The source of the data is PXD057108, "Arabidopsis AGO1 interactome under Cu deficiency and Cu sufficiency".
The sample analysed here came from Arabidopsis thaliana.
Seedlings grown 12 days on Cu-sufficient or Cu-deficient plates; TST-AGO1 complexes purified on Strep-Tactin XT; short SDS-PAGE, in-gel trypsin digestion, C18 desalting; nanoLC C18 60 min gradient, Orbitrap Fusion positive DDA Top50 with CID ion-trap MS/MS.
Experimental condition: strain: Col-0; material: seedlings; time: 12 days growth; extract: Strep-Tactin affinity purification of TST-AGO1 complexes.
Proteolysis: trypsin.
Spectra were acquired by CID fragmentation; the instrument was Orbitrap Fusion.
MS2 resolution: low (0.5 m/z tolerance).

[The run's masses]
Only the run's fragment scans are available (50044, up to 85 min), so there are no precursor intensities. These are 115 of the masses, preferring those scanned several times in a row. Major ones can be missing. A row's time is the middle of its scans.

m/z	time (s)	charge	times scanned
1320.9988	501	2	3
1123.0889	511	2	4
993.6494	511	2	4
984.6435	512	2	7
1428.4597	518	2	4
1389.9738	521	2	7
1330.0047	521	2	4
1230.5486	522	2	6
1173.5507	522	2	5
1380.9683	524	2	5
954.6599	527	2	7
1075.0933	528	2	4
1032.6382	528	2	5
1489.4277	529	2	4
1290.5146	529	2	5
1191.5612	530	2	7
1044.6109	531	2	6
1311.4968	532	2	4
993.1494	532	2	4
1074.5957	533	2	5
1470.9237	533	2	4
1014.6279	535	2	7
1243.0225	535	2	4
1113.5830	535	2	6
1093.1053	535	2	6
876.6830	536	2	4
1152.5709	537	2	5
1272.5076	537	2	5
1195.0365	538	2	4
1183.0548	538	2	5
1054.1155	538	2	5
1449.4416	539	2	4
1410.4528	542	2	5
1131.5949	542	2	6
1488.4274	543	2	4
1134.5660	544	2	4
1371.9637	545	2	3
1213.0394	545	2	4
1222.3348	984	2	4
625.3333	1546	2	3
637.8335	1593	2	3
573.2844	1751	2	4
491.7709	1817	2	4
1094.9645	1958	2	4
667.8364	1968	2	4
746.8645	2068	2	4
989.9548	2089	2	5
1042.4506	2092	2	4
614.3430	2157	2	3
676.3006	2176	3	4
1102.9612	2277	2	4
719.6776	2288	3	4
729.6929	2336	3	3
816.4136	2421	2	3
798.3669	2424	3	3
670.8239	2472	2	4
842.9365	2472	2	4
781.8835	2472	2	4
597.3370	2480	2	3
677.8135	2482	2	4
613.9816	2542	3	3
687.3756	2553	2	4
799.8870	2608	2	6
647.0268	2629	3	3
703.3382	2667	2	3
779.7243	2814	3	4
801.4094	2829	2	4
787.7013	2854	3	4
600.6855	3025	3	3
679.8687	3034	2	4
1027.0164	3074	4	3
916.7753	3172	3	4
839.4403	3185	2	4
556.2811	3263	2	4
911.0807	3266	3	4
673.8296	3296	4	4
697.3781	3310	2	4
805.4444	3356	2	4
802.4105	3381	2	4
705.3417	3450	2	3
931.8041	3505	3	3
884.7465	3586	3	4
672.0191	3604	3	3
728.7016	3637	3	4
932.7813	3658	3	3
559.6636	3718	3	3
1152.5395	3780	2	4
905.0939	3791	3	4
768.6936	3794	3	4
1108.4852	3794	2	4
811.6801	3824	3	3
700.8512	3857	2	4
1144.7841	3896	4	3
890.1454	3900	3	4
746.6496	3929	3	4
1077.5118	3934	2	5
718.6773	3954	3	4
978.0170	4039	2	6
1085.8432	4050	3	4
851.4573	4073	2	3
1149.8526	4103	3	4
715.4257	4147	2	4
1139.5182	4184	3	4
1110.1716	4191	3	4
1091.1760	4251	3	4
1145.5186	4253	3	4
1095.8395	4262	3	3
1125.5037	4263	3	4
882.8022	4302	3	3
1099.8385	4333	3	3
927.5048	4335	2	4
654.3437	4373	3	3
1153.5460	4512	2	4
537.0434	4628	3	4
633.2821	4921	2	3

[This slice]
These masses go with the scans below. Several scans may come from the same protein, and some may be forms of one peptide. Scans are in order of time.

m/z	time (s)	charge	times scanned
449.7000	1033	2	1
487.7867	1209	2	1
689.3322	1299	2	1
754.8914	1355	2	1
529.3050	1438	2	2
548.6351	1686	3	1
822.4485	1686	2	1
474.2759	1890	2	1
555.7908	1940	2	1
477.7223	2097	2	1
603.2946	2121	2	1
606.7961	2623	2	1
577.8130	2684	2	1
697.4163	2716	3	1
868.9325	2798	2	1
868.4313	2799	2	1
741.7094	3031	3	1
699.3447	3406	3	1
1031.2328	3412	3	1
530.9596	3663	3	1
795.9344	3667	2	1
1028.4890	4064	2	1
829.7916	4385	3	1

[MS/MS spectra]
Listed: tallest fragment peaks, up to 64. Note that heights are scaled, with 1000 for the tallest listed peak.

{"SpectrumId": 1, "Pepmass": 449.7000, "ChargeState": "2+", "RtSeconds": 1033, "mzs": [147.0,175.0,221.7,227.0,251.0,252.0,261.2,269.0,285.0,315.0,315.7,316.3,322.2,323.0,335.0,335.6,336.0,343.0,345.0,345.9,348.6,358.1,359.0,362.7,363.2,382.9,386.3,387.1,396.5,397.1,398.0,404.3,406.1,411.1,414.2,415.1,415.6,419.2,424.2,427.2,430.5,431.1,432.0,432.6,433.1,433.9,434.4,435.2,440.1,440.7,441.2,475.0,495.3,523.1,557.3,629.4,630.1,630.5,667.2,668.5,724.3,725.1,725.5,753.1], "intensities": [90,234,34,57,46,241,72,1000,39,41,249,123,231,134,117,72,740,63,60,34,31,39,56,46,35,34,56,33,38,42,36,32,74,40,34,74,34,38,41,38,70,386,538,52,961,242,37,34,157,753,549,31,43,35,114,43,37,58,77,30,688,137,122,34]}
Interpreted peaks:
parent-H2O 2+ 440.7
y7 724.3
b2 175.0
y1 or a2 147.0
y6 667.2
y2 261.2
y4 495.3
y3 424.2
Top hit: SSGGDAYNK (prob. 99%)
Source protein: Heterogeneous nuclear ribonucleoprotein 1 (RNP1, Q8W034)

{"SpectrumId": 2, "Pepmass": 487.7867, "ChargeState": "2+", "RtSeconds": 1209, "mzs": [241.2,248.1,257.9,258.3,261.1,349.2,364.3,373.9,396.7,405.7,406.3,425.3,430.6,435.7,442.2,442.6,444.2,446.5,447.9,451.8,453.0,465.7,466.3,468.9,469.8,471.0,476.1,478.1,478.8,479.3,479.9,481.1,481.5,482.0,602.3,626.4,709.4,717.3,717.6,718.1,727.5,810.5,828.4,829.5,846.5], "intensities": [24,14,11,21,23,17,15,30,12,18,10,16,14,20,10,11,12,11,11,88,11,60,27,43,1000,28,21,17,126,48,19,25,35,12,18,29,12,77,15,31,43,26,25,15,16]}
Interpreted peaks:
parent-H2O 2+ 478.8
y7 717.3
b7 727.5
b6 626.4
b8-H2O 810.5
b8 828.4
b2-NH3 241.2
b2 258.3
b8 13C 829.5
Top hit: TRPGTITTK (prob. 65%)
Source protein: Protein HIGH CHLOROPHYLL FLUORESCENCE PHENOTYPE 173, chloroplastic (HCF173, Q8W4D6), if the peptide is right

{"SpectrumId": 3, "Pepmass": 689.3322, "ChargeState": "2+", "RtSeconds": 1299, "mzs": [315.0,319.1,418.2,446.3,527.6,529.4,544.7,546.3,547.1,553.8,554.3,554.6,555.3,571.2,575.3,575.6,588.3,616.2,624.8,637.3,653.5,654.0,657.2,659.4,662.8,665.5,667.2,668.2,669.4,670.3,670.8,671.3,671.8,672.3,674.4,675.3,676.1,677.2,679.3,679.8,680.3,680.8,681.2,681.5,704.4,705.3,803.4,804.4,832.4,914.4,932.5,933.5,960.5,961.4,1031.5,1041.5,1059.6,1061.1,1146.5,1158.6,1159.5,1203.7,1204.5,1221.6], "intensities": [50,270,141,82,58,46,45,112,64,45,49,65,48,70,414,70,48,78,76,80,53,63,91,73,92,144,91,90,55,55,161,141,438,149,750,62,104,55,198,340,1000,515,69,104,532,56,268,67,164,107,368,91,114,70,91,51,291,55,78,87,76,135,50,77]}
Interpreted peaks:
parent-H2O 2+ 680.3
y6 674.4
b6 704.4
b5 575.3
y8 932.5
b9 1059.6
y3 319.1
y7 803.4
b7 832.4
y4 418.2
b11 1203.7
b8 960.5
y5 546.3
y8-H2O 914.4
a9 1031.5
y8 13C 933.5
y10-NH3 1158.6
b4 446.3
b10 1146.5
y10-NH3 13C 1159.5
b8 13C 961.4
y11 2+ 654.0
y6 13C 675.3
b6 13C 705.3
b9-H2O 1041.5
y10 2+ 588.3
Top hit: AMSREEQQVSGR (prob. 99%)
Source protein: Heterogeneous nuclear ribonucleoprotein 1 (RNP1, Q8W034)

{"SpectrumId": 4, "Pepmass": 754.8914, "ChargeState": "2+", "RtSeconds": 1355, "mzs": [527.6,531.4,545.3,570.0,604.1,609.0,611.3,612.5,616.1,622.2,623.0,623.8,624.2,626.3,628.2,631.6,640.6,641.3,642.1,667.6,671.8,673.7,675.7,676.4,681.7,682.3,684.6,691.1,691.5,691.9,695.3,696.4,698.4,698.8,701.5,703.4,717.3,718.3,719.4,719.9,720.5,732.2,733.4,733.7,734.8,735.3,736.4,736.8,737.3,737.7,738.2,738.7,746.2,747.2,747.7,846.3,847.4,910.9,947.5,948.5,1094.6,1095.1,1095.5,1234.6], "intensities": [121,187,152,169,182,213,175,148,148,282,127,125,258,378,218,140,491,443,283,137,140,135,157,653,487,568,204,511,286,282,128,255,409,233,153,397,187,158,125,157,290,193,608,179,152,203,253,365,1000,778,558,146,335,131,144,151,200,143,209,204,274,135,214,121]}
Interpreted peaks:
parent-H2O 2+ 746.2
y9 1094.6
y8 947.5
y4 531.4
y6 717.3
b5-NH3 545.3
y7 846.3
Top hit: TGKQFTEGERVEK (prob. 90%)
Source protein: Nuclear pore complex protein NUP98A (NUP98A, Q8RY25)

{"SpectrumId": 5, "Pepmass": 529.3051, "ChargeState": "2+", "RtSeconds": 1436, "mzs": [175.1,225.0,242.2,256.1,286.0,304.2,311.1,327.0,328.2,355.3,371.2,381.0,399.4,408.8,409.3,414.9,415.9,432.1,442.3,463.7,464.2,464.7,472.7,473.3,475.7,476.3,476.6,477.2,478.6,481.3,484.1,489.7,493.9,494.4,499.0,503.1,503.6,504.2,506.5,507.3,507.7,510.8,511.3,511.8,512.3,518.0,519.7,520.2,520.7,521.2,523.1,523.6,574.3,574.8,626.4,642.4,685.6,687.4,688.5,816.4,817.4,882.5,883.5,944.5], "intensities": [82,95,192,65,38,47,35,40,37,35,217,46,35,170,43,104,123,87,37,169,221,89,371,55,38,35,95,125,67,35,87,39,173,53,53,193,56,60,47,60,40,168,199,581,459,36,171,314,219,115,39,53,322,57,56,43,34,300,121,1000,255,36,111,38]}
Interpreted peaks:
y7 816.4
y8 2+ 472.7
y5 574.3
parent-H2O 2+ 520.2
y6 687.4
y7 13C 817.4
b3 371.2
y4 503.1
b2 242.2
y7 2+ 408.8
y8-H2O 2+ 463.7
y6 13C 688.5
b8 883.5
b2-NH3 225.0
b4 484.1
y3 432.1
y1 175.1
b6 626.4
y2 304.2
y8 944.5
Top hit: IQELAAKER (prob. 99%)
Source protein: Nuclear pore complex protein NUP98A (NUP98A, Q8RY25) (or a close relative)

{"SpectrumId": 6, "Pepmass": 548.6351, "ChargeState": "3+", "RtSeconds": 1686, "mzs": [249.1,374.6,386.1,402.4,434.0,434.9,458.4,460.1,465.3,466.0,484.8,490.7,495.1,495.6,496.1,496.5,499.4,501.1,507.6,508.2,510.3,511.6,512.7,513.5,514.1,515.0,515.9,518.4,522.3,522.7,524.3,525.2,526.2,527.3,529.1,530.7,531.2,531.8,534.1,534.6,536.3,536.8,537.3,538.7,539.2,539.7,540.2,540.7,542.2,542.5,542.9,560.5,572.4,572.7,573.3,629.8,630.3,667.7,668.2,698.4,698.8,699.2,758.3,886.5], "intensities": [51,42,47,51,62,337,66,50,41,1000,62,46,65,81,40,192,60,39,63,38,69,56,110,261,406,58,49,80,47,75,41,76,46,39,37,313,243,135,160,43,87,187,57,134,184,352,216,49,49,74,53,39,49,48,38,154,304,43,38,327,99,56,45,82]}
Interpreted peaks:
y12 3+ 466.0
b8-H2O 2+ or y7-H2O 2+ 434.9
y12 2+ 698.4
y5 630.3
y4 531.2
y11 2+ 629.8
y7 or b8 886.5
y3 402.4
b2 249.1
y10 2+ 572.4
b3 386.1
b4 501.1
Top hit: TFHDLSGKQVEVKR (prob. 99%)
Source protein: Heterogeneous nuclear ribonucleoprotein 1 (RNP1, Q8W034)

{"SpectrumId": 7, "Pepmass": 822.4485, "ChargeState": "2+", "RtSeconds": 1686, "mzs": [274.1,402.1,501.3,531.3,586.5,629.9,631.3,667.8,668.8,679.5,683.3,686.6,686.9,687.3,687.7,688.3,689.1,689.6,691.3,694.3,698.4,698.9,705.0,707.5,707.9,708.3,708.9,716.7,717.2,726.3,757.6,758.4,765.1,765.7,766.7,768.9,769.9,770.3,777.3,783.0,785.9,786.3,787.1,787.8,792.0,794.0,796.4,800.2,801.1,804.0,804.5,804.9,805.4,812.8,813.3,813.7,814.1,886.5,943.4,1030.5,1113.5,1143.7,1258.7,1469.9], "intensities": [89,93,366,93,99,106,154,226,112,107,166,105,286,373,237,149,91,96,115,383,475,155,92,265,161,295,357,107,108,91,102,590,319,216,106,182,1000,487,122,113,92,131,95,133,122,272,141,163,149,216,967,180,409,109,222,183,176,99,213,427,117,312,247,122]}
The same neutral mass as scan 6, in a different charge state and at about the same time. Shared peaks include scan 6's b4, y4, y11 2+ and y12 2+.
Interpreted peaks:
b7 or y6 758.4
y12 2+ 698.4
y9 1030.5
b4 501.3
y10 1143.7
y11 1258.7
parent-H2O 2+ 813.7
b6-H2O 683.3
b13 1469.9
b10 1113.5
y11 2+ 629.9
y7 or b8 886.5
y4 531.3
Top hit: TFHDLSGKQVEVKR (prob. 99%)
Source protein: Heterogeneous nuclear ribonucleoprotein 1 (RNP1, Q8W034)

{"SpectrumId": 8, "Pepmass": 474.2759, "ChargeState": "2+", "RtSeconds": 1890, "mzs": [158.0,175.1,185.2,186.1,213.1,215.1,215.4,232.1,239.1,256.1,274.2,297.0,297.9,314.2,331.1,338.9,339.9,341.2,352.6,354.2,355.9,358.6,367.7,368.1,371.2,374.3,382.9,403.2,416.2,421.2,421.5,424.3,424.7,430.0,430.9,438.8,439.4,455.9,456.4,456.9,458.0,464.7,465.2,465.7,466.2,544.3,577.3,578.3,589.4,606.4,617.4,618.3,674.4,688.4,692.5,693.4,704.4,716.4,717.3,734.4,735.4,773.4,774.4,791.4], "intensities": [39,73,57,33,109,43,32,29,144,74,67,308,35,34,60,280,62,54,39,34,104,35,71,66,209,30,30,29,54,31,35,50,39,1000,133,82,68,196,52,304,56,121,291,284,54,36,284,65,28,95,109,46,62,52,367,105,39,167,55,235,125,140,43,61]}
Interpreted peaks:
y6 692.5
parent-H2O 2+ 465.2
y5 577.3
b3 371.2
b6 716.4
b2-NH3 239.1
b7 773.4
b5 617.4
y6 13C 693.4
b2 256.1
y1 175.1
y5 13C 578.3
y6-H2O 674.4
y3 331.1
b6 13C 717.3
a6 688.4
b5 13C 618.3
b7 13C 774.4
y3-NH3 314.2
b3-NH3 354.2
y2 232.1
a5 589.4
Top hit: VRDFVVGR (prob. 99%)
Source protein: Nuclear pore complex protein NUP98A (NUP98A, Q8RY25)

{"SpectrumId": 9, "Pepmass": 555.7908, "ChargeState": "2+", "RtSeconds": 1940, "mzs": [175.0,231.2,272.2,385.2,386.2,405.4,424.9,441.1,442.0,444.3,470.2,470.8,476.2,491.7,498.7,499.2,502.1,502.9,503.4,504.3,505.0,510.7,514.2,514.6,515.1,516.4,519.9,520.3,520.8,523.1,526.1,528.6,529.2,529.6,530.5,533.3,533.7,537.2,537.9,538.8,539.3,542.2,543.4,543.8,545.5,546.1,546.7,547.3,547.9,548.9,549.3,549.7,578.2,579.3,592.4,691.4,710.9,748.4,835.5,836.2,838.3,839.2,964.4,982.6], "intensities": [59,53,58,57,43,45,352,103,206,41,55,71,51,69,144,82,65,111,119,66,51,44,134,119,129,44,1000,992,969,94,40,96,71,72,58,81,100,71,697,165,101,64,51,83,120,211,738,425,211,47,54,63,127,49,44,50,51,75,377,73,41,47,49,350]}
Interpreted peaks:
parent-H2O 2+ 546.7
y8 835.5
y9 982.6
y5 578.2
b5 533.3
y7 748.4
y9 2+ 491.7
y1 175.0
y6 691.4
y9-H2O 964.4
y5 13C 579.3
b5-NH3 516.4
Top hit: KFSGLGQMSR (prob. 99%)
Source protein: Protein HIGH CHLOROPHYLL FLUORESCENCE PHENOTYPE 173, chloroplastic (HCF173, Q8W4D6)

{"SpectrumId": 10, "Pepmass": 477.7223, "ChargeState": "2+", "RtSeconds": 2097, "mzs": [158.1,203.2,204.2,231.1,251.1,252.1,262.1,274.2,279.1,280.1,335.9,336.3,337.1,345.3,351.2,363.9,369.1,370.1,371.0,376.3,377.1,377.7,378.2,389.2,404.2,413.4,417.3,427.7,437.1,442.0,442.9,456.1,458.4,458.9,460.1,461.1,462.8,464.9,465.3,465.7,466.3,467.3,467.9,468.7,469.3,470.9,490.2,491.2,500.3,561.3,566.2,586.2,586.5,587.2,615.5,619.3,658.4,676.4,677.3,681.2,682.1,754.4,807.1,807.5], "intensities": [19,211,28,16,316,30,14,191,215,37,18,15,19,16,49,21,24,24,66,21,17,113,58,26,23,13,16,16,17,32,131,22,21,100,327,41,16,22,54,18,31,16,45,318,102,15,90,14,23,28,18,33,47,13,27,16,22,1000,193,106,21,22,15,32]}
Interpreted peaks:
y6 676.4
parent-H2O 2+ 468.7
a2 251.1
b2 279.1
y6 13C 677.3
y2 274.2
b6 681.2
y4 490.2
b4 465.3
y7 807.5
y3 389.2
y7 2+ 404.2
y6-H2O 658.4
b6 13C 682.1
y4 13C 491.2
Top hit: FMGETDVR (prob. 99%)
Source protein: Nuclear pore complex protein NUP98A (NUP98A, Q8RY25)

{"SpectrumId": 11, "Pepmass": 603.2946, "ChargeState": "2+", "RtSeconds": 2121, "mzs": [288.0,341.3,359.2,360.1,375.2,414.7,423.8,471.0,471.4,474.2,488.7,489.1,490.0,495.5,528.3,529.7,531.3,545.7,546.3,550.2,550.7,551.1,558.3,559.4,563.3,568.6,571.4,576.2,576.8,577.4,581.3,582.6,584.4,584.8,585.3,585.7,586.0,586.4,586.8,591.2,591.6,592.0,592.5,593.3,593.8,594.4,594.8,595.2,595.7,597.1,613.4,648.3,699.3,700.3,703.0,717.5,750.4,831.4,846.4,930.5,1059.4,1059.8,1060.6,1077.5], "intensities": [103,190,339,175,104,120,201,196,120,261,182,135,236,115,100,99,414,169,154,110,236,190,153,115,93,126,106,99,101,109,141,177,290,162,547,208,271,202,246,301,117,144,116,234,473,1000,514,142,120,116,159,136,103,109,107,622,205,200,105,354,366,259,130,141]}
Against scan 4, this peptide measures about 303.19 Da lighter. Shared peaks include scan 4's y4, y6 and y7.
Interpreted peaks:
parent-H2O 2+ 594.4
y6 717.5
y4 531.3
b9 1059.4
b8 930.5
y6 2+ 359.2
y8 2+ 474.2
y7 2+ 423.8
b7 831.4
b3 360.1
b5 546.3
y7 846.4
y3 375.2
b5-H2O 528.3
Top hit: [Gln->pyro-Glu]-QFTEGERVEK (prob. 99%)
Source protein: Nuclear pore complex protein NUP98A (NUP98A, Q8RY25)

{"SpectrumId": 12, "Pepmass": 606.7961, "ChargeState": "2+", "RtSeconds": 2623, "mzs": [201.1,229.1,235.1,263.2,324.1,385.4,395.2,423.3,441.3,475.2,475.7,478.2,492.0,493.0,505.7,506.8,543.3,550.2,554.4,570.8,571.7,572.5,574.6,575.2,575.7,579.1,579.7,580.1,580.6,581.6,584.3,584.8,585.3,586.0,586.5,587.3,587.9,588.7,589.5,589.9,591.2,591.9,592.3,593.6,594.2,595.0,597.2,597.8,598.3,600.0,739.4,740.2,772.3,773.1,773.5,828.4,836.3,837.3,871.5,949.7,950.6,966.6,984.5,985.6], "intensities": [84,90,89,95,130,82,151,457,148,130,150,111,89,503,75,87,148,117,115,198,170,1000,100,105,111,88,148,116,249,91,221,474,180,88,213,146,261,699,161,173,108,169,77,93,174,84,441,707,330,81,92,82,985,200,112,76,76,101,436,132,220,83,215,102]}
Interpreted peaks:
y6 772.3
parent-H2O 2+ 597.8
y8 2+ 493.0
b4-H2O 423.3
y7 871.5
y8 984.5
b4 441.3
b3-H2O 324.1
y4 478.2
y8 13C 985.6
b2 229.1
a2 201.1
Top hit: EVIVYMDESK (prob. 90%)
Source protein: Nuclear pore complex protein NUP98A (NUP98A, Q8RY25)

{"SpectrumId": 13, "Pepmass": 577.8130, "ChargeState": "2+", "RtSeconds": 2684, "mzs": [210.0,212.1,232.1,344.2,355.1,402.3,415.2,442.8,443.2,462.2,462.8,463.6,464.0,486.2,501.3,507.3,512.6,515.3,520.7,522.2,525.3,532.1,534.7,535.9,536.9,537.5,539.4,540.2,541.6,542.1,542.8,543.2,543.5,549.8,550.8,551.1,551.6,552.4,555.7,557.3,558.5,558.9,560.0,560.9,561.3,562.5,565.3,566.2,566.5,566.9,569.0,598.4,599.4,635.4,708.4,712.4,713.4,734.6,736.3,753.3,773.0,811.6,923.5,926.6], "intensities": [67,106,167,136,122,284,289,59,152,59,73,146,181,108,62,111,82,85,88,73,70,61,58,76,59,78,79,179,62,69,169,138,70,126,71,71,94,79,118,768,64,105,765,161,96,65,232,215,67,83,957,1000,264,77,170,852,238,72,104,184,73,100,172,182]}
Interpreted peaks:
y6 598.4
parent-H2O 2+ 569.0
y7 712.4
b5 557.3
a4 415.2
y4 402.3
y6 13C 599.4
y7 13C 713.4
b7 753.3
y9 926.6
y9 2+ 464.0
b5-NH3 540.2
b9 923.5
y2 232.1
b4 443.2
b3 344.2
b7-NH3 736.3
y8 811.6
b5 13C 558.5
y5 501.3
Top hit: LDDVNPVGLGR (prob. 99%)
Source protein: Protein HIGH CHLOROPHYLL FLUORESCENCE PHENOTYPE 173, chloroplastic (HCF173, Q8W4D6)

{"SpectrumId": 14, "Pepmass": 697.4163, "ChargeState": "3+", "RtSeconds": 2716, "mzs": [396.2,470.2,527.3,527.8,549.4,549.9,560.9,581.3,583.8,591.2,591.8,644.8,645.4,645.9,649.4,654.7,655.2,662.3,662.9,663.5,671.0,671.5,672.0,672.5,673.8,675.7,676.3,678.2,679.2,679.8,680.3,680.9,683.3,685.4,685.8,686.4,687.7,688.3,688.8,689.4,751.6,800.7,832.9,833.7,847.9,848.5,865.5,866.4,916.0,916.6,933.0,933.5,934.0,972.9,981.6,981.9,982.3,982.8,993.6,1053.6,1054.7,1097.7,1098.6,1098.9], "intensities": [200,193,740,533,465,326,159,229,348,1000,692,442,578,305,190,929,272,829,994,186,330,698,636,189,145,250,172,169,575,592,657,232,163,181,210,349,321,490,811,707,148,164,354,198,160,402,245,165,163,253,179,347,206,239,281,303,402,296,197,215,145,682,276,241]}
Interpreted peaks:
y10 1097.7
y10 2+ 549.4
y18 2+ 933.5
y19 2+ 981.9
y10 13C 1098.6
b9 865.5
b6 or b12 2+ 581.3
b4 396.2
b10 993.6
y4-NH3 470.2
b9 13C 866.4
y7 800.7
b18 2+ 916.0
y16 2+ 847.9
b8 751.6
Top hit: KPAVGQGLNKPAEVTLLNIK (prob. 99%)
Source protein: Nuclear pore complex protein NUP98A (NUP98A, Q8RY25)

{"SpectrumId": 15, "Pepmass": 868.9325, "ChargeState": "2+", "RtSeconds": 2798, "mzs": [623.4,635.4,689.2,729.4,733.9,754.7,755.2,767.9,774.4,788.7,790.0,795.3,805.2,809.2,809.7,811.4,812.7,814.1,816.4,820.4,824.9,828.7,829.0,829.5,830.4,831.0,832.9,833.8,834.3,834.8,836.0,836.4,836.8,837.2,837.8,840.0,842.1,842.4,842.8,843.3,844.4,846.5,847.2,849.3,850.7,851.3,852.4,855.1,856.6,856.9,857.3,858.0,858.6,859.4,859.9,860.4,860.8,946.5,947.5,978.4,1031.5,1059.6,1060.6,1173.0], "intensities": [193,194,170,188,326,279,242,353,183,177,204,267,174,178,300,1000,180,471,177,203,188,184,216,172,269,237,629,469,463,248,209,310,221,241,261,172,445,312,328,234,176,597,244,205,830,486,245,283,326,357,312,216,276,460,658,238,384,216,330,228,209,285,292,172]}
Interpreted peaks:
y15 2+ 811.4
parent-H2O 2+ 859.4
y14 2+ 767.9
y10 1059.6
y9 946.5
Top hit: NSMSEKLANDIDTAVK selected as M+1 (prob. 35%)
Source protein: ATP-dependent zinc metalloprotease FTSH 8, chloroplastic (FTSH8, Q8W585), if the peptide is right

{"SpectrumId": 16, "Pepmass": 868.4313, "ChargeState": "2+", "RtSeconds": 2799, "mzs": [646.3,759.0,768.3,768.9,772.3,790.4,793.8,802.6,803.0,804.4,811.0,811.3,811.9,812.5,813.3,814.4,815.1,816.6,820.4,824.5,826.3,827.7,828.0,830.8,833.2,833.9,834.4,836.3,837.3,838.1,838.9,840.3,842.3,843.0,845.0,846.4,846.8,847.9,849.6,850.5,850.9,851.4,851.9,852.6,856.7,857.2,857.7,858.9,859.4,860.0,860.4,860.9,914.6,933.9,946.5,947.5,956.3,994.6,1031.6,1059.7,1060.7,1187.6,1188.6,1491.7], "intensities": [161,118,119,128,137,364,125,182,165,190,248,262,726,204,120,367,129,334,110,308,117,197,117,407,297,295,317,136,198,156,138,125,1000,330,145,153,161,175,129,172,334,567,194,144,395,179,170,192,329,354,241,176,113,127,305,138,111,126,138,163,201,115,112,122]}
Interpreted peaks:
b7 790.4
parent-H2O 2+ 859.4
y9 946.5
y10 1059.7
y6 646.3
y9 13C 947.5
b7-H2O 772.3
y11 1187.6
Top hit: NSMSEKLANDIDTAVK (prob. 90%)
Source protein: ATP-dependent zinc metalloprotease FTSH 8, chloroplastic (FTSH8, Q8W585)

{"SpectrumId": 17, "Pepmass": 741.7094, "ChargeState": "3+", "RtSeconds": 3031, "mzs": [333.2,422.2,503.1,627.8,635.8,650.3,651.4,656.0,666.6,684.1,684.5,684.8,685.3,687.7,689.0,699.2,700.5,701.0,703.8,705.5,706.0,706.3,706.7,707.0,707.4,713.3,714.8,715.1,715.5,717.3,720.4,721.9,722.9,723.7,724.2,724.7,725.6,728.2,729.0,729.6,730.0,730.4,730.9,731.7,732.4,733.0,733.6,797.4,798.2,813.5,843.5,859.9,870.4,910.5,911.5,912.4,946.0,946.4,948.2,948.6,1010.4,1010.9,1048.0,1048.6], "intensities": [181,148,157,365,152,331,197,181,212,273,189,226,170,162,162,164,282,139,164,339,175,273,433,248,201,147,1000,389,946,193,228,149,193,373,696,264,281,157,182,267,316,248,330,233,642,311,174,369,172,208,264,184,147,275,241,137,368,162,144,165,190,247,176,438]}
Interpreted peaks:
b18 2+ 946.0
y7 843.5
y2 333.2
y19 2+ 1048.0
y17 2+ 948.2
Top hit: KAEAQGAEFVSFDPVKGEWK (prob. 90%)
Source protein: Nuclear pore complex protein NUP98A (NUP98A, Q8RY25)

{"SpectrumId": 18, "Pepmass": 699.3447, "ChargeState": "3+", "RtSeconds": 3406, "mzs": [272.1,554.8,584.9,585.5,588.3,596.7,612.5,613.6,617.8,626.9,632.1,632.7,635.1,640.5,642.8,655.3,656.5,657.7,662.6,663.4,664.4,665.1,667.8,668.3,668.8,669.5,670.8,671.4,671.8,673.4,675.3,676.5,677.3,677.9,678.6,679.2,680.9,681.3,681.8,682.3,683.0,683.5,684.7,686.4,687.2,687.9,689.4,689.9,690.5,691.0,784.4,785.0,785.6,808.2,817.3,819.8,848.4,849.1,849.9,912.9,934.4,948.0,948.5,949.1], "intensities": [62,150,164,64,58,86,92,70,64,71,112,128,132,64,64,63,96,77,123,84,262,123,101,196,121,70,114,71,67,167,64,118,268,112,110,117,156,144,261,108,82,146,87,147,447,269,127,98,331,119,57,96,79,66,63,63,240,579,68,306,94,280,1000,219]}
Interpreted peaks:
y16 2+ 912.9
y17 2+ 948.0
y15 2+ 848.4
y17 3+ 632.7
y10 2+ 596.7
b12-H2O 2+ 617.8
y14 2+ 819.8
b16 2+ 817.3
b3 272.1
y13 2+ 784.4
Top hit: AEAQGAEFVSFDPVKGEWK selected as M+1 (prob. 90%)
Source protein: Nuclear pore complex protein NUP98A (NUP98A, Q8RY25)

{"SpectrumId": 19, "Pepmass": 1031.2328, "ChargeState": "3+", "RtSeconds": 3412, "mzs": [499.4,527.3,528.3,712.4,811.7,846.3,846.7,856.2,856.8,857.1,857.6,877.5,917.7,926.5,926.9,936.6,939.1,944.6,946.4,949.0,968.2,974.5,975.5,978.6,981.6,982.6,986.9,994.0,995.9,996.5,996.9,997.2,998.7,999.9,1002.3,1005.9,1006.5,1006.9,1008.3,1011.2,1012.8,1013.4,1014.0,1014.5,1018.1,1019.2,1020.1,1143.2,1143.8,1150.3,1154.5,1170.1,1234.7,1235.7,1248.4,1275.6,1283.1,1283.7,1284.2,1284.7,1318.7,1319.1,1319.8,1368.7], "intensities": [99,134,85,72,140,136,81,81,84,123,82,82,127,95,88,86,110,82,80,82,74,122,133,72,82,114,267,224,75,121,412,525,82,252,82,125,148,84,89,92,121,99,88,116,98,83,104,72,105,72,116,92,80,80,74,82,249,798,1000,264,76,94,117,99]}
Relative to scan 13, this peptide measures about 1937.07 Da heavier. Recurring here: that scan's y7, y8 and y9.
Interpreted peaks:
y25 2+ 1283.7
y19 2+ 986.9
y8 811.7
y16 2+ 846.3
b5 527.3
y11 1154.5
y9 926.5
y26 2+ 1319.1
y24 2+ 1234.7
y7 712.4
Top hit: KLDVAPPSPQSPPSPPTLKLDDVNPVGLGR (prob. 90%)
Source protein: Protein HIGH CHLOROPHYLL FLUORESCENCE PHENOTYPE 173, chloroplastic (HCF173, Q8W4D6)

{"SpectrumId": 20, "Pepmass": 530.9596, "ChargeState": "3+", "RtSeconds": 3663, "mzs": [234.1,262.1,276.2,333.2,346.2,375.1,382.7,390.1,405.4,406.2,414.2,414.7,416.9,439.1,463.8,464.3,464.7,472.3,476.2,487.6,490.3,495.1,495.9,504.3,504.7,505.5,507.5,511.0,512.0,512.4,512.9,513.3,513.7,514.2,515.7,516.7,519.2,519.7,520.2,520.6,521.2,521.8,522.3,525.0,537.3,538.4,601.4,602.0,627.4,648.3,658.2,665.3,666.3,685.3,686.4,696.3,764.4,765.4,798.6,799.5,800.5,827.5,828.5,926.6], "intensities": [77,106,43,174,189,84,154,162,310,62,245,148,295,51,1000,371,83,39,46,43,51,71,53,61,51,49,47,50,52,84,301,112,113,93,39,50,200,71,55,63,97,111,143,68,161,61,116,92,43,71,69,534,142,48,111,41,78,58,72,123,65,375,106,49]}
Interpreted peaks:
b8 2+ 463.8
y5 665.3
b7 827.5
b7-H2O 2+ 405.4
b7 2+ 414.2
y5 2+ 333.2
y3 390.1
y4 537.3
y6 2+ 382.7
y5 13C 666.3
b10 2+ 601.4
b7 13C 828.5
y6 764.4
y5-NH3 648.3
y4 13C 538.4
b8 926.6
b5 627.4
y2 276.2
b6-H2O 696.3
Top hit: RLDLESLVQFNTR (prob. 99%)
Source protein: Nuclear pore complex protein NUP98A (NUP98A, Q8RY25)

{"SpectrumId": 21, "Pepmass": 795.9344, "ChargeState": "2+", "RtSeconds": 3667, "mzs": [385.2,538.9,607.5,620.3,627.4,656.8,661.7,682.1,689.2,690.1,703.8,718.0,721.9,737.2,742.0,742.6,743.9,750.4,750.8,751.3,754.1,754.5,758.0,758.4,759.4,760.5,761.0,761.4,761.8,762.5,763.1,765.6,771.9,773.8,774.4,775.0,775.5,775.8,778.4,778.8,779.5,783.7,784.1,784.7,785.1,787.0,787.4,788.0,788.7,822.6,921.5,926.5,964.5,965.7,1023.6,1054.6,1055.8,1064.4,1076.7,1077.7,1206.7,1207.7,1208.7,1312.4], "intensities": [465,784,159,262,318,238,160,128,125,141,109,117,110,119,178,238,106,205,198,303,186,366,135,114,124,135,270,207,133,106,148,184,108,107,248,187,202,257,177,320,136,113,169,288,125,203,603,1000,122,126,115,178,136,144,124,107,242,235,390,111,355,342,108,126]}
Interpreted peaks:
b3 385.2
y10 1206.7
b5 627.4
parent-H2O 2+ 787.0
b8 926.5
y8 964.5
y12 2+ 718.0
b9 1054.6
Top hit: RLDLESLVQFNTR (prob. 98%)
Source protein: Nuclear pore complex protein NUP98A (NUP98A, Q8RY25)

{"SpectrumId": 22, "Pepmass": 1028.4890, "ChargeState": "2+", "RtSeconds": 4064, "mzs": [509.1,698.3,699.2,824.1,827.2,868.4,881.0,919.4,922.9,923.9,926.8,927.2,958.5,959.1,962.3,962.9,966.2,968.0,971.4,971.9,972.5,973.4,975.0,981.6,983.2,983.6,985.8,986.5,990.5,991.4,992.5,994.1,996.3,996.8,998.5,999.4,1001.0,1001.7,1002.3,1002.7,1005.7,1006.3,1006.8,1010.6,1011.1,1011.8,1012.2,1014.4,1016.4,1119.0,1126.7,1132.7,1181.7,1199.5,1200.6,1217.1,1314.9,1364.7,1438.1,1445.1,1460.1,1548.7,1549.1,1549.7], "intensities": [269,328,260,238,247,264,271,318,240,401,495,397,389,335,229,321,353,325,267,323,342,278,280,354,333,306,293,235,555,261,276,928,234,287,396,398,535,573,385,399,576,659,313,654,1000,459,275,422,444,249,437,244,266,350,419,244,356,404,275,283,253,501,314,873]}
Interpreted peaks:
y14 1548.7
y17 2+ 926.8
y12 1314.9
y11 1199.5
y9 983.2
y6 698.3
y11-H2O 1181.7
y8 868.4
Top hit: GFGFVSFDSEDAVDSVLHK (prob. 90%)
Source protein: Heterogeneous nuclear ribonucleoprotein 1 (RNP1, Q8W034)

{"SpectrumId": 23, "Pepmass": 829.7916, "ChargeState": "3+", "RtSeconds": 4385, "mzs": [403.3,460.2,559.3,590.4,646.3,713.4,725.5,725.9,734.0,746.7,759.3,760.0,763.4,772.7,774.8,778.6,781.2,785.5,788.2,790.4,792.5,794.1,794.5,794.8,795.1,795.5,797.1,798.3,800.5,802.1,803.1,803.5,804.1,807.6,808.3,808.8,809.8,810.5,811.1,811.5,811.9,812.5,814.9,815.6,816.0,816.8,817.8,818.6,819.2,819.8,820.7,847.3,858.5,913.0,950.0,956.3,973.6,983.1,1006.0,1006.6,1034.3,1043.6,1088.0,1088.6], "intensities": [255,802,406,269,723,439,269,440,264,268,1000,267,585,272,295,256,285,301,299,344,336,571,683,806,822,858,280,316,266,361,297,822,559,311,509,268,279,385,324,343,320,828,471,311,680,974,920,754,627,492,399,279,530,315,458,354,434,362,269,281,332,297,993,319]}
Interpreted peaks:
y8 759.3
y21 2+ 1088.0
y5 460.2
y7 646.3
y9 858.5
y6 559.3
b15 2+ 815.6
b20 2+ 1043.6
y21 3+ 725.5
y4 403.3
Top hit: LSLPLGTTLDRYEGLVLSVGGNGR (prob. 90%)
Source protein: Protein HIGH CHLOROPHYLL FLUORESCENCE PHENOTYPE 173, chloroplastic (HCF173, Q8W4D6)

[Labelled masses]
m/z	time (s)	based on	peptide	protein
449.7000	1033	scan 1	SSGGDAYNK	RNP1
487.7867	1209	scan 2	TRPGTITTK (uncertain)	HCF173, if the peptide is right
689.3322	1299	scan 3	AMSREEQQVSGR	RNP1
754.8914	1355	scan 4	TGKQFTEGERVEK	NUP98A
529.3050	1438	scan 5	IQELAAKER	NUP98A (or a close relative)
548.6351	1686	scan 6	TFHDLSGKQVEVKR	RNP1
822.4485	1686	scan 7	TFHDLSGKQVEVKR	RNP1
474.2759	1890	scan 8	VRDFVVGR	NUP98A
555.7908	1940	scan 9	KFSGLGQMSR	HCF173
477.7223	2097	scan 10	FMGETDVR	NUP98A
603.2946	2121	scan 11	[Gln->pyro-Glu]-QFTEGERVEK	NUP98A
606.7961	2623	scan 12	EVIVYMDESK	NUP98A
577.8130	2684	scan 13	LDDVNPVGLGR	HCF173
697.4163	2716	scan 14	KPAVGQGLNKPAEVTLLNIK	NUP98A
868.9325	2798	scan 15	NSMSEKLANDIDTAVK selected as M+1 (only a guess)	FTSH8, if the peptide is right
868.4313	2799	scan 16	NSMSEKLANDIDTAVK	FTSH8
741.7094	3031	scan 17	KAEAQGAEFVSFDPVKGEWK	NUP98A
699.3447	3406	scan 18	AEAQGAEFVSFDPVKGEWK selected as M+1	NUP98A
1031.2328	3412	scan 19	KLDVAPPSPQSPPSPPTLKLDDVNPVGLGR	HCF173
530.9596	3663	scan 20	RLDLESLVQFNTR	NUP98A
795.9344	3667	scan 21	RLDLESLVQFNTR	NUP98A
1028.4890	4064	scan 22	GFGFVSFDSEDAVDSVLHK	RNP1
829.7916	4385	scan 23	LSLPLGTTLDRYEGLVLSVGGNGR	HCF173

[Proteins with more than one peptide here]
- Scans 1, 3, 6, 7 and 22: 4 peptides of Heterogeneous nuclear ribonucleoprotein 1 (RNP1, Q8W034). These scans cover residues 80-91, 100-108 and 152-184 of its 411 residues.
- Scans 4, 5, 8, 10, 11, 12, 14, 17, 18, 20 and 21: 10 peptides of Nuclear pore complex protein NUP98A (NUP98A, Q8RY25). These scans cover residues 894-902, 911-918, 926-976, 982-994 and 1002-1021 of its 1041 residues. 1 of the peptides could also come from a close relative.
- Scans 9, 13, 19 and 23: 4 peptides of Protein HIGH CHLOROPHYLL FLUORESCENCE PHENOTYPE 173, chloroplastic (HCF173, Q8W4D6). These scans cover residues 82-111, 123-132 and 345-368 of its 598 residues. Scan 2 may belong here too.